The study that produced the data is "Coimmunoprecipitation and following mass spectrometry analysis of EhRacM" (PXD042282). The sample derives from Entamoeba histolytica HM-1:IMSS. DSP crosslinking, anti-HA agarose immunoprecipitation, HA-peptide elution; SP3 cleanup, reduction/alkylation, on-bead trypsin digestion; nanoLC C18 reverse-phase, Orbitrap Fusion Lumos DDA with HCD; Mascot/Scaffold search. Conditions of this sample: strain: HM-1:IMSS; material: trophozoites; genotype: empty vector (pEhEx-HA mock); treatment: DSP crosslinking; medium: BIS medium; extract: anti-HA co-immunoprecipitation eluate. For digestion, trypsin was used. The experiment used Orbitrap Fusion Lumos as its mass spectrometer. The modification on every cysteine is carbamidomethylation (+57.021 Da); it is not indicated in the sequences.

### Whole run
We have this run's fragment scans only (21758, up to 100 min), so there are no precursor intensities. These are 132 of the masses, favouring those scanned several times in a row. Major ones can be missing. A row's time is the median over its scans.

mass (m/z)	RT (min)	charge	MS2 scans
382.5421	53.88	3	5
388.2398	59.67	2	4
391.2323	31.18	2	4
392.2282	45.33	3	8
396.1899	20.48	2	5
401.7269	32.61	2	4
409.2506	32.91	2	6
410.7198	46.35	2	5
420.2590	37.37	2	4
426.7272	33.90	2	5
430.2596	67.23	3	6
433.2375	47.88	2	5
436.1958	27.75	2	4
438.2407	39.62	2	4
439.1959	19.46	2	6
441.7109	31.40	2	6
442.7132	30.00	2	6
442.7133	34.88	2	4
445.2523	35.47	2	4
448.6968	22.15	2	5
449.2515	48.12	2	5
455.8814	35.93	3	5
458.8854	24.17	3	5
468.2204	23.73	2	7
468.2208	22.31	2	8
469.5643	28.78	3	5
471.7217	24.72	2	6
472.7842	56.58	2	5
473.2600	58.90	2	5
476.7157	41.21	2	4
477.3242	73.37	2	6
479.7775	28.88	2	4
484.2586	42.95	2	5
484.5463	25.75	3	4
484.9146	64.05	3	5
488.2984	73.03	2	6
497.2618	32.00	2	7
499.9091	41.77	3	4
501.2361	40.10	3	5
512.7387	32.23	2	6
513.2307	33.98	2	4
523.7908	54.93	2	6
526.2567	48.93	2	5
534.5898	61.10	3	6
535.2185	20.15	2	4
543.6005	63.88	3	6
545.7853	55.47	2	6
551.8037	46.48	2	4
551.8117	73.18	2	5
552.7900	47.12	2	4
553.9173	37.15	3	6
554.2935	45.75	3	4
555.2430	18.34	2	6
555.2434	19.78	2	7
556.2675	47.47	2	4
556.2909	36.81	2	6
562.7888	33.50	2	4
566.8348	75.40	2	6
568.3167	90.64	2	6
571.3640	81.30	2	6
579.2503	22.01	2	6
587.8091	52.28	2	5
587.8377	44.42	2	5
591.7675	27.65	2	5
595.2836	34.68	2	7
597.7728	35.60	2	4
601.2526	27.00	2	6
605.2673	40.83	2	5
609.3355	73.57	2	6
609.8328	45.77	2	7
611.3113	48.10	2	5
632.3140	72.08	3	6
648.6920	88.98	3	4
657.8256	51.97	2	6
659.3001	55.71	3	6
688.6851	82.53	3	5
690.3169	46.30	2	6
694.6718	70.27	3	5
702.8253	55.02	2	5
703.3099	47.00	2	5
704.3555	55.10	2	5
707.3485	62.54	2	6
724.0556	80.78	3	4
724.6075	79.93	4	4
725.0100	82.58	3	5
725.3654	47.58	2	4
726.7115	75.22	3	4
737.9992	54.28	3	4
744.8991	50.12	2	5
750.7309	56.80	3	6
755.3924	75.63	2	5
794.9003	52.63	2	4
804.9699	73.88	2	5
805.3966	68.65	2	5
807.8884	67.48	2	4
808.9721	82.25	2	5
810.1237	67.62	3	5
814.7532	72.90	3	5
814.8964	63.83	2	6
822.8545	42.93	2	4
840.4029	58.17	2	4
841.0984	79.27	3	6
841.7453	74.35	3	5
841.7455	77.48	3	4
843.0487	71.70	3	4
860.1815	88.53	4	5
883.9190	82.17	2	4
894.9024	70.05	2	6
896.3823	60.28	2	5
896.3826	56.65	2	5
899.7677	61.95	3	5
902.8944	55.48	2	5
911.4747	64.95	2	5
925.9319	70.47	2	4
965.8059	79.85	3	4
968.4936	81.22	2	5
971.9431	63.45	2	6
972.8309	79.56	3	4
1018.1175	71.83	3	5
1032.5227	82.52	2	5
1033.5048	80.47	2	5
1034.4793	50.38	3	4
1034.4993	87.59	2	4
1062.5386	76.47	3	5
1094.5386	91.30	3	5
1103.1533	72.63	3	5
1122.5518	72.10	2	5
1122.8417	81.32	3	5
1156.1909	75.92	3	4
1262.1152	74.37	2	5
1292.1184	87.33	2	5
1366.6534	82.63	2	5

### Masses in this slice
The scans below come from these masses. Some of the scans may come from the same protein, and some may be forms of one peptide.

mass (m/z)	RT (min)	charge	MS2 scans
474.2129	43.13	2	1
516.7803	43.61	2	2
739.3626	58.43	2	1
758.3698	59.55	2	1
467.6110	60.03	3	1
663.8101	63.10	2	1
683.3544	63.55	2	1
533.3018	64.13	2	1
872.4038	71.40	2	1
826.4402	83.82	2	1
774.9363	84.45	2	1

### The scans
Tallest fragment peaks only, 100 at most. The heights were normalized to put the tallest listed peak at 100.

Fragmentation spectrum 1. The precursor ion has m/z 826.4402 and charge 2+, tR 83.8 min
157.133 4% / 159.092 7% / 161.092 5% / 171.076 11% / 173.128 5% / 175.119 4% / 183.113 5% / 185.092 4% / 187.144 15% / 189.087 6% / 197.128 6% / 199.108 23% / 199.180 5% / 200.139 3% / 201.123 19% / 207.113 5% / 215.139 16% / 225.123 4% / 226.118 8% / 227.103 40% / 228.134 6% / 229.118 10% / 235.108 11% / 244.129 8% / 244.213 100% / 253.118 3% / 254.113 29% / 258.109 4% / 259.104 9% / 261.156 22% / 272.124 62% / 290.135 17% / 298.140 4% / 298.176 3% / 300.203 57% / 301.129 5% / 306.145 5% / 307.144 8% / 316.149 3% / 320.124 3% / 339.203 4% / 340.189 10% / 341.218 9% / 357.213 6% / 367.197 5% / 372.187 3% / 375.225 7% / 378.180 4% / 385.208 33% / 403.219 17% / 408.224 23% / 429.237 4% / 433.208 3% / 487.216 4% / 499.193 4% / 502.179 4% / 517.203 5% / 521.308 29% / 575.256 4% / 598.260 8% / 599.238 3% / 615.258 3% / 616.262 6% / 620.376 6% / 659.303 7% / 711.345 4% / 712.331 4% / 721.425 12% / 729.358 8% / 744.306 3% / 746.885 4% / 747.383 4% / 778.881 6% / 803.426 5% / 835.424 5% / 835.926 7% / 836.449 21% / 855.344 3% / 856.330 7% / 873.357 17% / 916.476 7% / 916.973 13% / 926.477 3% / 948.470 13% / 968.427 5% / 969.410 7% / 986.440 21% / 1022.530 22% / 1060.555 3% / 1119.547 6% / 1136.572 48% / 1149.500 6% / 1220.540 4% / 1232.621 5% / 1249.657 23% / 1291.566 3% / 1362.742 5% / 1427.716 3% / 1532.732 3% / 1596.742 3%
Peaks accounted for: 261.16 y(2) +NK, 408.22 y(3) +F, 521.31 y(4) +L, 620.38 y(5) +V, 721.43 y(6) +T, 836.45 y(7) +D, 1022.53 y(8) +W, 1136.57 y(9) +N, 1249.66 y(10) +I, 1362.74 y(11) +L, 189.09 b(2) +ST, 290.14 b(3) +T, 403.22 b(4) +L, 244.13 y(2)-NH3, 1119.55 y(9)-NH3, 1232.62 y(10)-NH3, 171.08 b(2)-H2O, 272.12 b(3)-H2O, 385.21 b(4)-H2O, 161.09 a(2), 375.23 a(4), 298.14 internal DTV-H2O, 316.15 internal DTV, 341.22 internal LIN, 429.24 internal DTVL, 517.20 internal NWDT, 159.09 W immonium
Candidates:
  STTLINWDTVLFNK, 0.99
Protein: Long-chain-fatty-acid--CoA ligase, putative (EHI_188590, C4M8C0)

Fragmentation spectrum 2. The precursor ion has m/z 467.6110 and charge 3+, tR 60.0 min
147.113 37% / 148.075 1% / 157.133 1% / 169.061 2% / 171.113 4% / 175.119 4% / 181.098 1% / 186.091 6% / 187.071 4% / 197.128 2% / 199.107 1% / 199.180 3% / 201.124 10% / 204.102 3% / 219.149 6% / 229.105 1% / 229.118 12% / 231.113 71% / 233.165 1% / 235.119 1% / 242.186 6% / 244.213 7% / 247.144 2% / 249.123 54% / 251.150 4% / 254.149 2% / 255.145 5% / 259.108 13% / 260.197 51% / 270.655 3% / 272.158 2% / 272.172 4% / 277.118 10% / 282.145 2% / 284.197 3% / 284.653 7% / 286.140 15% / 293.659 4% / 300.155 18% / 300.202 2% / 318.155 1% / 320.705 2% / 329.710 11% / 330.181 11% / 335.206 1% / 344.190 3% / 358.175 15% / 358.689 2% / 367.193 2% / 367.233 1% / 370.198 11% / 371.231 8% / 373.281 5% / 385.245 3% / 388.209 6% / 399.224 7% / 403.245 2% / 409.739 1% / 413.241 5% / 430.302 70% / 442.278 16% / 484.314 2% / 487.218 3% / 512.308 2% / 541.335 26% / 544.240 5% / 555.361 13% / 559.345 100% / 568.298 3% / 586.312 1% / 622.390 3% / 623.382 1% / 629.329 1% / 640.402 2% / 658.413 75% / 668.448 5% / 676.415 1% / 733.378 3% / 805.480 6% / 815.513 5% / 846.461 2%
Peaks accounted for: 175.12 y(1) +R, 272.17 y(2) +P, 442.28 y(4) +AV, 555.36 y(5) +I, 668.45 y(6) +L, 815.51 y(7) +F, 251.15 b(2) +HL, 388.21 b(3) +H, 586.31 b(5) +PT, 293.66 b(5)^2+, 733.38 b(6) +F, 367.19 b(6)^2+, 846.46 b(7) +L, 255.15 y(2)-NH3, 623.38 y(11)-H2O^2+, 370.20 b(3)-H2O, 568.30 b(5)-H2O, 284.65 b(5)-H2O^2+
Candidates:
  HLHPTFLIAVPR, 0.90
Protein: Long-chain-fatty-acid--CoA ligase, putative (EHI_188590, C4M8C0)
Probable co-eluting peptide: EFVEGILK, 2+, precursor 467.77. Ions: 147.11 y(1), 260.20 y(2), 277.12 b(2), 373.28 y(3), 430.30 y(4), 559.35 y(5), 658.41 y(6), 805.48 y(7)

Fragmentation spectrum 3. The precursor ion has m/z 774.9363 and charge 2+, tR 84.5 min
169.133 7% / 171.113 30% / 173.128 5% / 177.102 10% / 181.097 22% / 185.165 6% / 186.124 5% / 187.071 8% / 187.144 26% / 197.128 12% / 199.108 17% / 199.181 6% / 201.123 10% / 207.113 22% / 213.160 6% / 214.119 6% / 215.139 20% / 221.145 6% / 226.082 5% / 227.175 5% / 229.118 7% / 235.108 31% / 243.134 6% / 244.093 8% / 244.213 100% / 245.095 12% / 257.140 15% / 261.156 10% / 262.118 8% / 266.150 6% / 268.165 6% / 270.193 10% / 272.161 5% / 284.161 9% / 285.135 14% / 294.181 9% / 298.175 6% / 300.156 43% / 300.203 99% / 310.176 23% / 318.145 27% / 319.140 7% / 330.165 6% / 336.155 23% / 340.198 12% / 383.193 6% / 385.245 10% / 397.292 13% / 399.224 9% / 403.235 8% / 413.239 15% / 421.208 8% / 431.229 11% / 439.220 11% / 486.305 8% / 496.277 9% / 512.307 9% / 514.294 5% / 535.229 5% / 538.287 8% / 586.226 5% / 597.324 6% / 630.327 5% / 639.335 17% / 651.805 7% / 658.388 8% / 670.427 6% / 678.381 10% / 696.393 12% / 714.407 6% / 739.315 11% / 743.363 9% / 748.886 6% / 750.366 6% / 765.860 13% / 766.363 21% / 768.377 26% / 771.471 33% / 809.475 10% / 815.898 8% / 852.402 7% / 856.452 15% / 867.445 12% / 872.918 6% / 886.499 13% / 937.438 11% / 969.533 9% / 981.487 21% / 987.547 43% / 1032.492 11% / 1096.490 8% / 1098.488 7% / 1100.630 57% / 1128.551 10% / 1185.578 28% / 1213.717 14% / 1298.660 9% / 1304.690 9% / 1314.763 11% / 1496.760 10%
Peaks accounted for: 658.39 y(5), 771.47 y(6) +L, 886.50 y(7) +D, 987.55 y(8) +T, 1100.63 y(9) +L, 1213.72 y(10) +I, 1314.76 y(11) +T, 235.11 b(2) +YA, 336.16 b(3) +T, 1304.69 b(11), 227.18 y(2)-H2O, 969.53 y(8)-H2O, 318.15 b(3)-H2O, 431.23 b(4)-H2O, 207.11 a(2), 330.17 internal LTD
Candidates:
  YATILTDLRQEIL, 0.99
Protein: Long-chain-fatty-acid--CoA ligase, putative (EHI_188590, C4M8C0)
Probable co-eluting peptide: LGEIVTTIPTIGFNVETVEYK, 3+, precursor 775.09. Ions: 171.11 b(2), 300.16 b(3), 310.18 y(2), 413.24 b(4), 439.22 y(3), 512.31 b(5), 538.29 y(4), 639.34 y(5), 714.41 b(7), 768.38 y(6), 867.45 y(7), 981.49 y(8), 1128.55 y(9), 1185.58 y(10), 1298.66 y(11), 1496.76 y(13)

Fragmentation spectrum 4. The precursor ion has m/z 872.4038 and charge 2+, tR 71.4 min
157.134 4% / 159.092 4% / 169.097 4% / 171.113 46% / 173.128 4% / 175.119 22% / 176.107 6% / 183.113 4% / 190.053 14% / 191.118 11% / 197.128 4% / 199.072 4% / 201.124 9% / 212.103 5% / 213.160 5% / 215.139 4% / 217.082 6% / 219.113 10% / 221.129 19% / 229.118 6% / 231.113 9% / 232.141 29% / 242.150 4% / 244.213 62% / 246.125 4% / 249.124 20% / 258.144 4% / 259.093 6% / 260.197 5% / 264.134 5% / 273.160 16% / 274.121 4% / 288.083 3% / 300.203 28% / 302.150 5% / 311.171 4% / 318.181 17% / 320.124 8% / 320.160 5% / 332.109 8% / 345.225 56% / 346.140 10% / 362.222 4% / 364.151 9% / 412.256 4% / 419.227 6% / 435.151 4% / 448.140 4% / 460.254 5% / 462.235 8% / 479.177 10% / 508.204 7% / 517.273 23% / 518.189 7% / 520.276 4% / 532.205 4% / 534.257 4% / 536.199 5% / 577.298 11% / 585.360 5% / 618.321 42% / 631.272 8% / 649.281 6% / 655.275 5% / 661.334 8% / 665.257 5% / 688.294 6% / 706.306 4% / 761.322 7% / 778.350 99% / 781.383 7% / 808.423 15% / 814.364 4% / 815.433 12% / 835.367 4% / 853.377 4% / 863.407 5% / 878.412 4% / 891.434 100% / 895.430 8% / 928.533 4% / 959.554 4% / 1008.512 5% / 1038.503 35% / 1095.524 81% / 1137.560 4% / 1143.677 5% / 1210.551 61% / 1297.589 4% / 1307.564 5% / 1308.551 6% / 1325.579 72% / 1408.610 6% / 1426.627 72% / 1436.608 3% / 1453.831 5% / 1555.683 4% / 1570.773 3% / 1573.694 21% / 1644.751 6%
Peaks accounted for: 175.12 y(1) +R, 232.14 y(2) +G, 345.23 y(3) +I, 460.25 y(4) +D, 517.27 y(5) +G, 618.32 y(6) +T, 778.35 y(7) +C, 891.43 y(8) +L, 1038.50 y(9) +F, 1095.52 y(10) +G, 1210.55 y(11) +D, 1325.58 y(12) +D, 1426.63 y(13) +T, 1573.69 y(14) +F, 171.11 b(2) +VA, 318.18 b(3) +F, 419.23 b(4) +T, 534.26 b(5) +D, 649.28 b(6) +D, 706.31 b(7) +G, 853.38 b(8) +F, 761.32 y(7)-NH3, 1307.56 y(12)-H2O, 1308.55 y(12)-NH3, 1408.61 y(13)-H2O, 1555.68 y(14)-H2O, 814.36 y(15)-NH3^2+, 631.27 b(6)-H2O, 688.29 b(7)-H2O, 835.37 b(8)-H2O, 863.41 precursor-H2O^2+, 191.12 internal AF-CO, 199.07 internal TD-H2O, 201.12 internal DI-CO, 217.08 internal TD, 219.11 internal AF, 221.13 internal FT-CO, 229.12 internal DI, 231.11 internal FT-H2O, 246.13 internal LC-CO, 249.12 internal FT, 274.12 internal LC, 288.08 internal DDG, 302.15 internal AFT-H2O, 320.12 internal DGF, 320.16 internal AFT, 332.11 internal TDD, 346.14 internal FTD-H2O, 364.15 internal FTD, 435.15 internal DDGF, 479.18 internal FTDD
Candidates:
  VAFTDDGFLCTGDIGR, 0.99
Protein: Long-chain-fatty-acid--CoA ligase, putative (EHI_188590, C4M8C0)

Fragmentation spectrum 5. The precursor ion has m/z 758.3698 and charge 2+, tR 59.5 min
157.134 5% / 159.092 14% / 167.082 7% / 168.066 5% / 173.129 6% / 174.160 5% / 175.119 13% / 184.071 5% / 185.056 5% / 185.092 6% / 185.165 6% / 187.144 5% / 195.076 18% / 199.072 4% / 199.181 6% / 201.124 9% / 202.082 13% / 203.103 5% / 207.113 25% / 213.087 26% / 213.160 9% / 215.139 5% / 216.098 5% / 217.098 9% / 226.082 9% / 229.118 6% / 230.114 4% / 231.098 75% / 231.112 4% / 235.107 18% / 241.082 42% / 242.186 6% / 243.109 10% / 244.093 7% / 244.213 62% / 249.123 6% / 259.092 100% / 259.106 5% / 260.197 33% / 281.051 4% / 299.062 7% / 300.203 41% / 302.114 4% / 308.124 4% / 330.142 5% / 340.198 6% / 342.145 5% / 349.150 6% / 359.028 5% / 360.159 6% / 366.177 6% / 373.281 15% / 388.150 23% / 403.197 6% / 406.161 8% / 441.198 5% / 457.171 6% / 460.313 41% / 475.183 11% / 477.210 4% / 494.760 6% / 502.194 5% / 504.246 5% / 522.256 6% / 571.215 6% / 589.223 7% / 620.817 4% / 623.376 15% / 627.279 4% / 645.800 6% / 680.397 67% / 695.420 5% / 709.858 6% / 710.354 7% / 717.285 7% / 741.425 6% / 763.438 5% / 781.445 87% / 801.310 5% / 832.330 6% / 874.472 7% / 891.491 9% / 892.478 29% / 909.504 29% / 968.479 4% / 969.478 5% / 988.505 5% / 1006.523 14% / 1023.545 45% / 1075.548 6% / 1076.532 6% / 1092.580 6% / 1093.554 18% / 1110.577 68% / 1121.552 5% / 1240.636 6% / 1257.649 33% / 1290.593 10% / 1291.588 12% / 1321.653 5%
Peaks accounted for: 260.20 y(2) +LK, 373.28 y(3) +L, 460.31 y(4) +S, 623.38 y(5) +Y, 680.40 y(6) +G, 781.45 y(7) +T, 909.50 y(8) +Q, 1023.55 y(9) +N, 1110.58 y(10) +S, 1257.65 y(11) +F, 259.09 b(2) +EE, 406.16 b(3) +F, 242.19 y(2)-H2O, 763.44 y(7)-H2O, 891.49 y(8)-H2O, 892.48 y(8)-NH3, 1006.52 y(9)-NH3, 1093.55 y(10)-NH3, 620.82 y(11)-NH3^2+, 241.08 b(2)-H2O, 388.15 b(3)-H2O, 475.18 b(4)-H2O, 589.22 b(5)-H2O, 717.29 b(6)-H2O, 231.10 a(2), 173.13 internal SL-CO, 184.07 internal SN-H2O, 201.12 internal SL, 202.08 internal SN, 207.11 internal FS-CO, 217.10 internal FS-H2O, 230.11 internal QT, 235.11 internal FS, 243.11 internal NQ, 308.12 internal GYS, 330.14 internal SNQ, 349.15 internal FSN, 477.21 internal FSNQ
Candidates:
  EEFSNQTGYSLLK, 0.99
Protein: Long-chain-fatty-acid--CoA ligase, putative (EHI_188590, C4M8C0)

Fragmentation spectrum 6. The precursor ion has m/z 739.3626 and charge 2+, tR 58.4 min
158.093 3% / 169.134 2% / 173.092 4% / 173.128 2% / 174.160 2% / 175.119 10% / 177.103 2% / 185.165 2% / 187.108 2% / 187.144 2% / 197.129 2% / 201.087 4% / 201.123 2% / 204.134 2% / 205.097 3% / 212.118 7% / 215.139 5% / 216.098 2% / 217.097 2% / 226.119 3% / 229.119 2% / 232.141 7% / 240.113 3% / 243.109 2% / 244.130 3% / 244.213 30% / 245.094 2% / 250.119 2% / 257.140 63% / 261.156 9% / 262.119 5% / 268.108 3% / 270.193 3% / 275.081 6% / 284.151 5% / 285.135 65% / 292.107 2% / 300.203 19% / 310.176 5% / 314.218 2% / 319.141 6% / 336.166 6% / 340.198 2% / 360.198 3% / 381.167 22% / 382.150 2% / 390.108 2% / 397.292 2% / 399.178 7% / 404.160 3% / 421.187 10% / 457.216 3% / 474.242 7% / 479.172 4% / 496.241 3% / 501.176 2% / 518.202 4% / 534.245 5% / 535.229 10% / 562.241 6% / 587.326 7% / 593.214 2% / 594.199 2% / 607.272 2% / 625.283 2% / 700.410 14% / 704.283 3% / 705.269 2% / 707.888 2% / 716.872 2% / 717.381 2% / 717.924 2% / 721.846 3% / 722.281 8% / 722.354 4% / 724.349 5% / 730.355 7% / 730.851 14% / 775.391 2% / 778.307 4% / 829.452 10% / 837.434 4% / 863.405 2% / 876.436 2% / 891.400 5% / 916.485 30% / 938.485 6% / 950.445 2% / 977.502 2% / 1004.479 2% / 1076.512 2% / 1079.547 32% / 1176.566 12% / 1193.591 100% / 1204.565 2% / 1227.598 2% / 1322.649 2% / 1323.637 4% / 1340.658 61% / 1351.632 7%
Peaks accounted for: 175.12 y(1) +R, 232.14 y(2) +G, 360.20 y(3) +Q, 474.24 y(4) +N, 587.33 y(5) +L, 700.41 y(6) +L, 829.45 y(7) +E, 916.49 y(8) +S, 1079.55 y(9) +Y, 1193.59 y(10) +N, 1340.66 y(11) +F, 285.14 b(2) +HF, 399.18 b(3) +N, 562.24 b(4) +Y, 778.31 b(6) +SE, 891.40 b(7) +L, 1004.48 b(8) +L, 158.09 y(1)-NH3, 457.22 y(4)-NH3, 1176.57 y(10)-NH3, 1322.65 y(11)-H2O, 1323.64 y(11)-NH3, 381.17 b(3)-H2O, 382.15 b(3)-NH3, 257.14 a(2), 534.25 a(4), 863.41 a(7), 730.36 precursor-H2O^2+, 730.85 precursor-NH3^2+, 243.11 internal NQ, 262.12 internal FN
Candidates:
  HFNYSELLNQGR, 0.99
Protein: Long-chain-fatty-acid--CoA ligase, putative (EHI_188590, C4M8C0)

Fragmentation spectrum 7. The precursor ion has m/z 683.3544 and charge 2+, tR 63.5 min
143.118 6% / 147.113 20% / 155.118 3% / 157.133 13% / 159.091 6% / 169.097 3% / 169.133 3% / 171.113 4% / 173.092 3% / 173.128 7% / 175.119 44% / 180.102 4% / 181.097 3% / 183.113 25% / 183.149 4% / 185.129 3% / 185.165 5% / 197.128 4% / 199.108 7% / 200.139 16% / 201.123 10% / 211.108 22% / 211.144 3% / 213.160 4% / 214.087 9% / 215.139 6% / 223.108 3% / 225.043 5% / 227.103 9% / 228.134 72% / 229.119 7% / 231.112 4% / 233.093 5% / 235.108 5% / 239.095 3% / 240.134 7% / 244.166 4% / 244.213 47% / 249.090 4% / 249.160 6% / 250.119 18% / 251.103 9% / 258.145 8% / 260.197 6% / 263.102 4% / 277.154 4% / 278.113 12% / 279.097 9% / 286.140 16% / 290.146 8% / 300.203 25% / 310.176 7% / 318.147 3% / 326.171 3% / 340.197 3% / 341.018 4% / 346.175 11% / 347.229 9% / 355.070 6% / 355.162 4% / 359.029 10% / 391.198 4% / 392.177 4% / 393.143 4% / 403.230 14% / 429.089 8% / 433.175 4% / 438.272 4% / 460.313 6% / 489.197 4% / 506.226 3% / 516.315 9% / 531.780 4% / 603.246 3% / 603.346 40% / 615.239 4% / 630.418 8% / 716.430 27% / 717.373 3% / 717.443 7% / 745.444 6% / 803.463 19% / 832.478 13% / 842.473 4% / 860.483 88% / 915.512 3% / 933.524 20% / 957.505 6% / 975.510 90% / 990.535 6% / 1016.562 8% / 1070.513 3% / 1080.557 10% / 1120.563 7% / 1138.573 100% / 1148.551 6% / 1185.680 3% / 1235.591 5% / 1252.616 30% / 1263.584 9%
Peaks accounted for: 175.12 y(1) +R, 290.15 y(2) +D, 403.23 y(3) +I, 516.32 y(4) +I, 603.35 y(5) +S, 716.43 y(6) +L, 803.46 y(7) +S, 860.48 y(8) +G, 975.51 y(9) +D, 1138.57 y(10) +Y, 1252.62 y(11) +N, 228.13 b(2) +IN, 391.20 b(3) +Y, 506.23 b(4) +D, 842.47 y(8)-H2O, 957.51 y(9)-H2O, 1120.56 y(10)-H2O, 1235.59 y(11)-NH3, 211.11 b(2)-NH3, 489.20 b(4)-NH3, 200.14 a(2), 173.13 internal SL-CO, 183.11 internal SL-H2O, 201.12 internal SL, 229.12 internal ID, 240.13 internal GSL-H2O, 250.12 internal NY-CO, 251.10 internal YD-CO, 258.15 internal GSL, 278.11 internal NY, 279.10 internal YD, 393.14 internal NYD
Candidates:
  INYDGSLSIIDR, 0.70
  INYDGSISIIDR, 0.30
Protein: Long-chain-fatty-acid--CoA ligase, putative (EHI_188590, C4M8C0)

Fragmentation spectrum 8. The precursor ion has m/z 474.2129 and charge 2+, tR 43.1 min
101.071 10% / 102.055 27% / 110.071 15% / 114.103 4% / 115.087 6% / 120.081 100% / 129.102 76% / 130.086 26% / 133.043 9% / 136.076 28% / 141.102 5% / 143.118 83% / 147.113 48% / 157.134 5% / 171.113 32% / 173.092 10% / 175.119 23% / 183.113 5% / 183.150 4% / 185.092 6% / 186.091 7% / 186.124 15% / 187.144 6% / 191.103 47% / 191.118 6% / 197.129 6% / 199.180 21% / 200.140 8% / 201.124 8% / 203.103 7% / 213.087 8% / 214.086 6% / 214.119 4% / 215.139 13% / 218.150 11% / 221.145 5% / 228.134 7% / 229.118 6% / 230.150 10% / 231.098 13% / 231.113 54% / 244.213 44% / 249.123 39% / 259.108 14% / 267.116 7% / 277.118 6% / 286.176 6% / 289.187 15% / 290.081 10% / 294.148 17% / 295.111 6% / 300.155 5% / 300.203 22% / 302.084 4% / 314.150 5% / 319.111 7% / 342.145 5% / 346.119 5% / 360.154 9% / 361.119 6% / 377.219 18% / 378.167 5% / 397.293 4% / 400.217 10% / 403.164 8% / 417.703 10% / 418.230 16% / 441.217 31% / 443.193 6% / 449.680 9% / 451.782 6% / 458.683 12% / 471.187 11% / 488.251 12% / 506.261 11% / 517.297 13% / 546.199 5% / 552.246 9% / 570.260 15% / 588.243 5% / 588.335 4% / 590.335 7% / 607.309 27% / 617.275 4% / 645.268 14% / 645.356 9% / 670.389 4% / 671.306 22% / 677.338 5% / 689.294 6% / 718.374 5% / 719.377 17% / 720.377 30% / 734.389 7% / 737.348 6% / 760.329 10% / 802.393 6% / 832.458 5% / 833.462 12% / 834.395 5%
Peaks accounted for: 147.11 y(1) +K, 294.15 y(2) +M(+15.99), 441.22 y(3) +F, 570.26 y(4) +E, 671.31 y(5) +T, 277.12 b(2) +EF, 378.17 b(3) +T, 129.10 y(1)-H2O, 130.09 y(1)-NH3, 230.15 y(2)-CH4SO, 377.22 y(3)-CH4SO, 506.26 y(4)-CH4SO, 552.25 y(4)-H2O, 607.31 y(5)-CH4SO, 259.11 b(2)-H2O, 360.15 b(3)-H2O, 102.06 a(1), 249.12 a(2), 120.08 F immonium
Candidates:
  EFTEFM(+15.99)K, 0.99
Protein: Long-chain-fatty-acid--CoA ligase, putative (EHI_188590, C4M8C0)

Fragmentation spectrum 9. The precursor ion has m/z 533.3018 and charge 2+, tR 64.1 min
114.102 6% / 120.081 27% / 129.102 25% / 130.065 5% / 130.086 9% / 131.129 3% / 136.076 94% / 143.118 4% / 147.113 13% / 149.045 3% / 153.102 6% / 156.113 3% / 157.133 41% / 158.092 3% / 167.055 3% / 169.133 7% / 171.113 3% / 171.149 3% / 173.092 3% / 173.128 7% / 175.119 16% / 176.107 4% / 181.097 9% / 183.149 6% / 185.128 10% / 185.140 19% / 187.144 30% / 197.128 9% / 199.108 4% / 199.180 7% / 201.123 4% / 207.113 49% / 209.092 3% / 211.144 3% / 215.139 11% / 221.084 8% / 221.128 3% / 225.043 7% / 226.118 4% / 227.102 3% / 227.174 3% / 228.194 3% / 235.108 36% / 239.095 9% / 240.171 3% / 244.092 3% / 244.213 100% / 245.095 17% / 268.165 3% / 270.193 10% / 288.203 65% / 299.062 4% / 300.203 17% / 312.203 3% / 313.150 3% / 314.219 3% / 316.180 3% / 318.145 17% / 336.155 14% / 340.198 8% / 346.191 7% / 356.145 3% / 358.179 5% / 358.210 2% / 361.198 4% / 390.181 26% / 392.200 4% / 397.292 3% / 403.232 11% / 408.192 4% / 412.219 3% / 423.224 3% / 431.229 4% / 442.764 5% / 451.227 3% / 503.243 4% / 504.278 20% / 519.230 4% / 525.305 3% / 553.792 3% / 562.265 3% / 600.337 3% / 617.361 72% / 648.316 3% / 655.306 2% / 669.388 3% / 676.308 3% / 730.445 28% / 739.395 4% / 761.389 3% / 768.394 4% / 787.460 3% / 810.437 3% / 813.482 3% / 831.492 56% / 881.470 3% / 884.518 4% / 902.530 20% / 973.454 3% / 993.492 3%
Against scan 3, this peptide measures about 483.27 Da lighter. Recurring here: scan 3's b(2) and b(3). Shifted by that mass: scan 3's y(5) to 175.12 (y(1) here), y(6) to 288.20 (y(2) here), y(7) to 403.23 (y(3) here), y(8) to 504.28 (y(4) here), y(9) to 617.36 (y(5) here).
Peaks accounted for: 175.12 y(1) +R, 288.20 y(2) +L, 403.23 y(3) +D, 504.28 y(4) +T, 617.36 y(5) +L, 730.45 y(6) +I, 831.49 y(7) +T, 902.53 y(8) +A, 235.11 b(2) +YA, 336.16 b(3) +T, 158.09 y(1)-NH3, 270.19 y(2)-H2O, 600.34 y(5)-NH3, 813.48 y(7)-H2O, 884.52 y(8)-H2O, 442.76 y(8)-H2O^2+, 318.15 b(3)-H2O, 431.23 b(4)-H2O, 207.11 a(2), 173.09 internal AT, 187.14 internal TI-CO, 197.13 internal TI-H2O, 199.18 internal IL-CO, 215.14 internal TI, 227.17 internal IL, 136.08 Y immonium
Candidates:
  YATILTDLR, 0.99
Protein: Long-chain-fatty-acid--CoA ligase, putative (EHI_188590, C4M8C0)

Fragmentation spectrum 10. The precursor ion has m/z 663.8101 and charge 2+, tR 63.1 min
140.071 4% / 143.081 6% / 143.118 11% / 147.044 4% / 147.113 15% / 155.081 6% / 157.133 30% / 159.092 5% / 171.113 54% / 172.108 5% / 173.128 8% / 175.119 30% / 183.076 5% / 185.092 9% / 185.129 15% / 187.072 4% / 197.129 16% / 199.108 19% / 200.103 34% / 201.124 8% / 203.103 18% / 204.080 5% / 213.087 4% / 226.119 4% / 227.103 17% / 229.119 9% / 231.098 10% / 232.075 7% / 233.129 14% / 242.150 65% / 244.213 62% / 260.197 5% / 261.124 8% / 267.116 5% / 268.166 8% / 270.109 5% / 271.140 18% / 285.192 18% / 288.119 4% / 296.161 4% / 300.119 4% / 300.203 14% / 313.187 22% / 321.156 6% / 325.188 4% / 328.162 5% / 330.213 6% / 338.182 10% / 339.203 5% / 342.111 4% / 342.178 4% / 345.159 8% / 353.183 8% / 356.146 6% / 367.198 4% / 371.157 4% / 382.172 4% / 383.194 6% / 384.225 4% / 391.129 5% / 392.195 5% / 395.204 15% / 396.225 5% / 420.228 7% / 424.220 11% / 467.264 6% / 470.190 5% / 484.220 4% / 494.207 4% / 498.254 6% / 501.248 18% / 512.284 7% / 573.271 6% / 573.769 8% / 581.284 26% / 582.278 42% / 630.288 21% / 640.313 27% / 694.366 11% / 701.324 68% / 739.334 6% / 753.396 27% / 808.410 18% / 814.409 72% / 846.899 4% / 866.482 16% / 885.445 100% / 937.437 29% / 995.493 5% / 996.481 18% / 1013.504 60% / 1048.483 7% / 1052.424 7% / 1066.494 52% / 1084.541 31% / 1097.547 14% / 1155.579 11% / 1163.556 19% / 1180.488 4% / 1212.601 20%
Peaks accounted for: 175.12 y(1) +R, 338.18 y(2) +Y, 395.20 y(3) +G, 581.28 y(4) +W, 694.37 y(5) +L, 808.41 y(6) +N, 1066.49 y(8) +EE, 1163.56 y(9) +P, 582.28 y(9)^2+, 261.12 b(2) +YP, 321.16 y(2)-NH3, 1048.48 y(8)-H2O, 573.27 y(9)-H2O^2+, 573.77 y(9)-NH3^2+, 233.13 a(2), 159.09 W immonium
Candidates:
  YPEENLWGYR, 0.99
Protein: Long-chain-fatty-acid--CoA ligase, putative (EHI_188590, C4M8C0)
Probable co-eluting peptide: LGAAQALAEYYR, 2+, precursor 663.35. Ions: 171.11 b(2), 242.15 b(3), 313.19 b(4), 501.25 y(3), 512.28 b(6), 630.29 y(4), 701.32 y(5), 814.41 y(6), 885.45 y(7), 1013.50 y(8), 1084.54 y(9), 1155.58 y(10), 1212.60 y(11)

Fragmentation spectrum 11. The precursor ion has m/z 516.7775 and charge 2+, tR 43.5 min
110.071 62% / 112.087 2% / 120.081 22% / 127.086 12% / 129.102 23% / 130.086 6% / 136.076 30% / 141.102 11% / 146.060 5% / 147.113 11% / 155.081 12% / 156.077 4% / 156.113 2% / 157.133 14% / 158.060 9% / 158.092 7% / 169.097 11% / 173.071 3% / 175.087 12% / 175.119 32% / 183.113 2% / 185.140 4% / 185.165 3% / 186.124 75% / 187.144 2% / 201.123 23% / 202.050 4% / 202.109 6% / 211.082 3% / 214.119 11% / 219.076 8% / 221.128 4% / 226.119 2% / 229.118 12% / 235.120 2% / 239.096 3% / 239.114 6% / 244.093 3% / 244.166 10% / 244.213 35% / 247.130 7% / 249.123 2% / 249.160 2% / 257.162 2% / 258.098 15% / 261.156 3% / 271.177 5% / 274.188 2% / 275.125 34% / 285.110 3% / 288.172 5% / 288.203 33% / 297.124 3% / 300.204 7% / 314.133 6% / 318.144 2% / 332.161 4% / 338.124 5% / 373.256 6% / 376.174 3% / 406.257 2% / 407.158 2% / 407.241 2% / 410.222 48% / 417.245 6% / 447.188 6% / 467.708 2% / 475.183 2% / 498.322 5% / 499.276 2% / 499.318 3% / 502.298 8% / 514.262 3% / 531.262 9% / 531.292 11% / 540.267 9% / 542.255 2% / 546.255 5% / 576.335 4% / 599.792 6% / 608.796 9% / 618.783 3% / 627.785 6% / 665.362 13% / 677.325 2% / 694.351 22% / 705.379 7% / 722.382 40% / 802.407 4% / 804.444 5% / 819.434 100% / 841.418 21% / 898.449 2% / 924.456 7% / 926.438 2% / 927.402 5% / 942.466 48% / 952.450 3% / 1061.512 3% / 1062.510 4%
Peaks accounted for: 175.12 y(1) +R, 274.19 y(2) +V, 373.26 y(3) +V, 502.30 y(4) +E, 665.36 y(5) +Y, 722.38 y(6) +G, 819.43 y(7) +P, 410.22 y(7)^2+, 214.12 b(2) +NV, 158.09 y(1)-NH3, 257.16 y(2)-NH3, 802.41 y(7)-NH3, 186.12 a(2), 318.14 internal PGY, 447.19 internal PGYE, 546.26 internal PGYEV, 112.09 R-NH3 immonium, 136.08 Y immonium
Candidates:
  NVPGYEVVR, 0.99
Protein: Long-chain-fatty-acid--CoA ligase, putative (EHI_188590, C4M8C0)

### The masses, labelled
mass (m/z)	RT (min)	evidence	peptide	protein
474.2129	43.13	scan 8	EFTEFM(+15.99)K	Long-chain-fatty-acid--CoA ligase, putative (C4M8C0)
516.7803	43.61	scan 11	NVPGYEVVR	Long-chain-fatty-acid--CoA ligase, putative (C4M8C0)
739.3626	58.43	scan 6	HFNYSELLNQGR	Long-chain-fatty-acid--CoA ligase, putative (C4M8C0)
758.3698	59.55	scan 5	EEFSNQTGYSLLK	Long-chain-fatty-acid--CoA ligase, putative (C4M8C0)
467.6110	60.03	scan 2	HLHPTFLIAVPR	Long-chain-fatty-acid--CoA ligase, putative (C4M8C0)
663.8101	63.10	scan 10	YPEENLWGYR	Long-chain-fatty-acid--CoA ligase, putative (C4M8C0)
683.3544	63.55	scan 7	INYDGSLSIIDR (I or L uncertain)	Long-chain-fatty-acid--CoA ligase, putative (C4M8C0)
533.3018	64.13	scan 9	YATILTDLR	Long-chain-fatty-acid--CoA ligase, putative (C4M8C0)
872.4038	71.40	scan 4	VAFTDDGFLCTGDIGR	Long-chain-fatty-acid--CoA ligase, putative (C4M8C0)
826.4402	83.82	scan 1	STTLINWDTVLFNK	Long-chain-fatty-acid--CoA ligase, putative (C4M8C0)
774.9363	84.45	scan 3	YATILTDLRQEIL	Long-chain-fatty-acid--CoA ligase, putative (C4M8C0)

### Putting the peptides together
- Scans 1, 2, 3, 4, 5, 6, 7, 8, 9, 10 and 11: 11 peptides of Long-chain-fatty-acid--CoA ligase, putative (EHI_188590, C4M8C0). These scans cover residues 35-47, 53-62, 187-198, 300-311, 349-362, 475-502, 554-560, 597-605 and 636-648 of its 648 residues.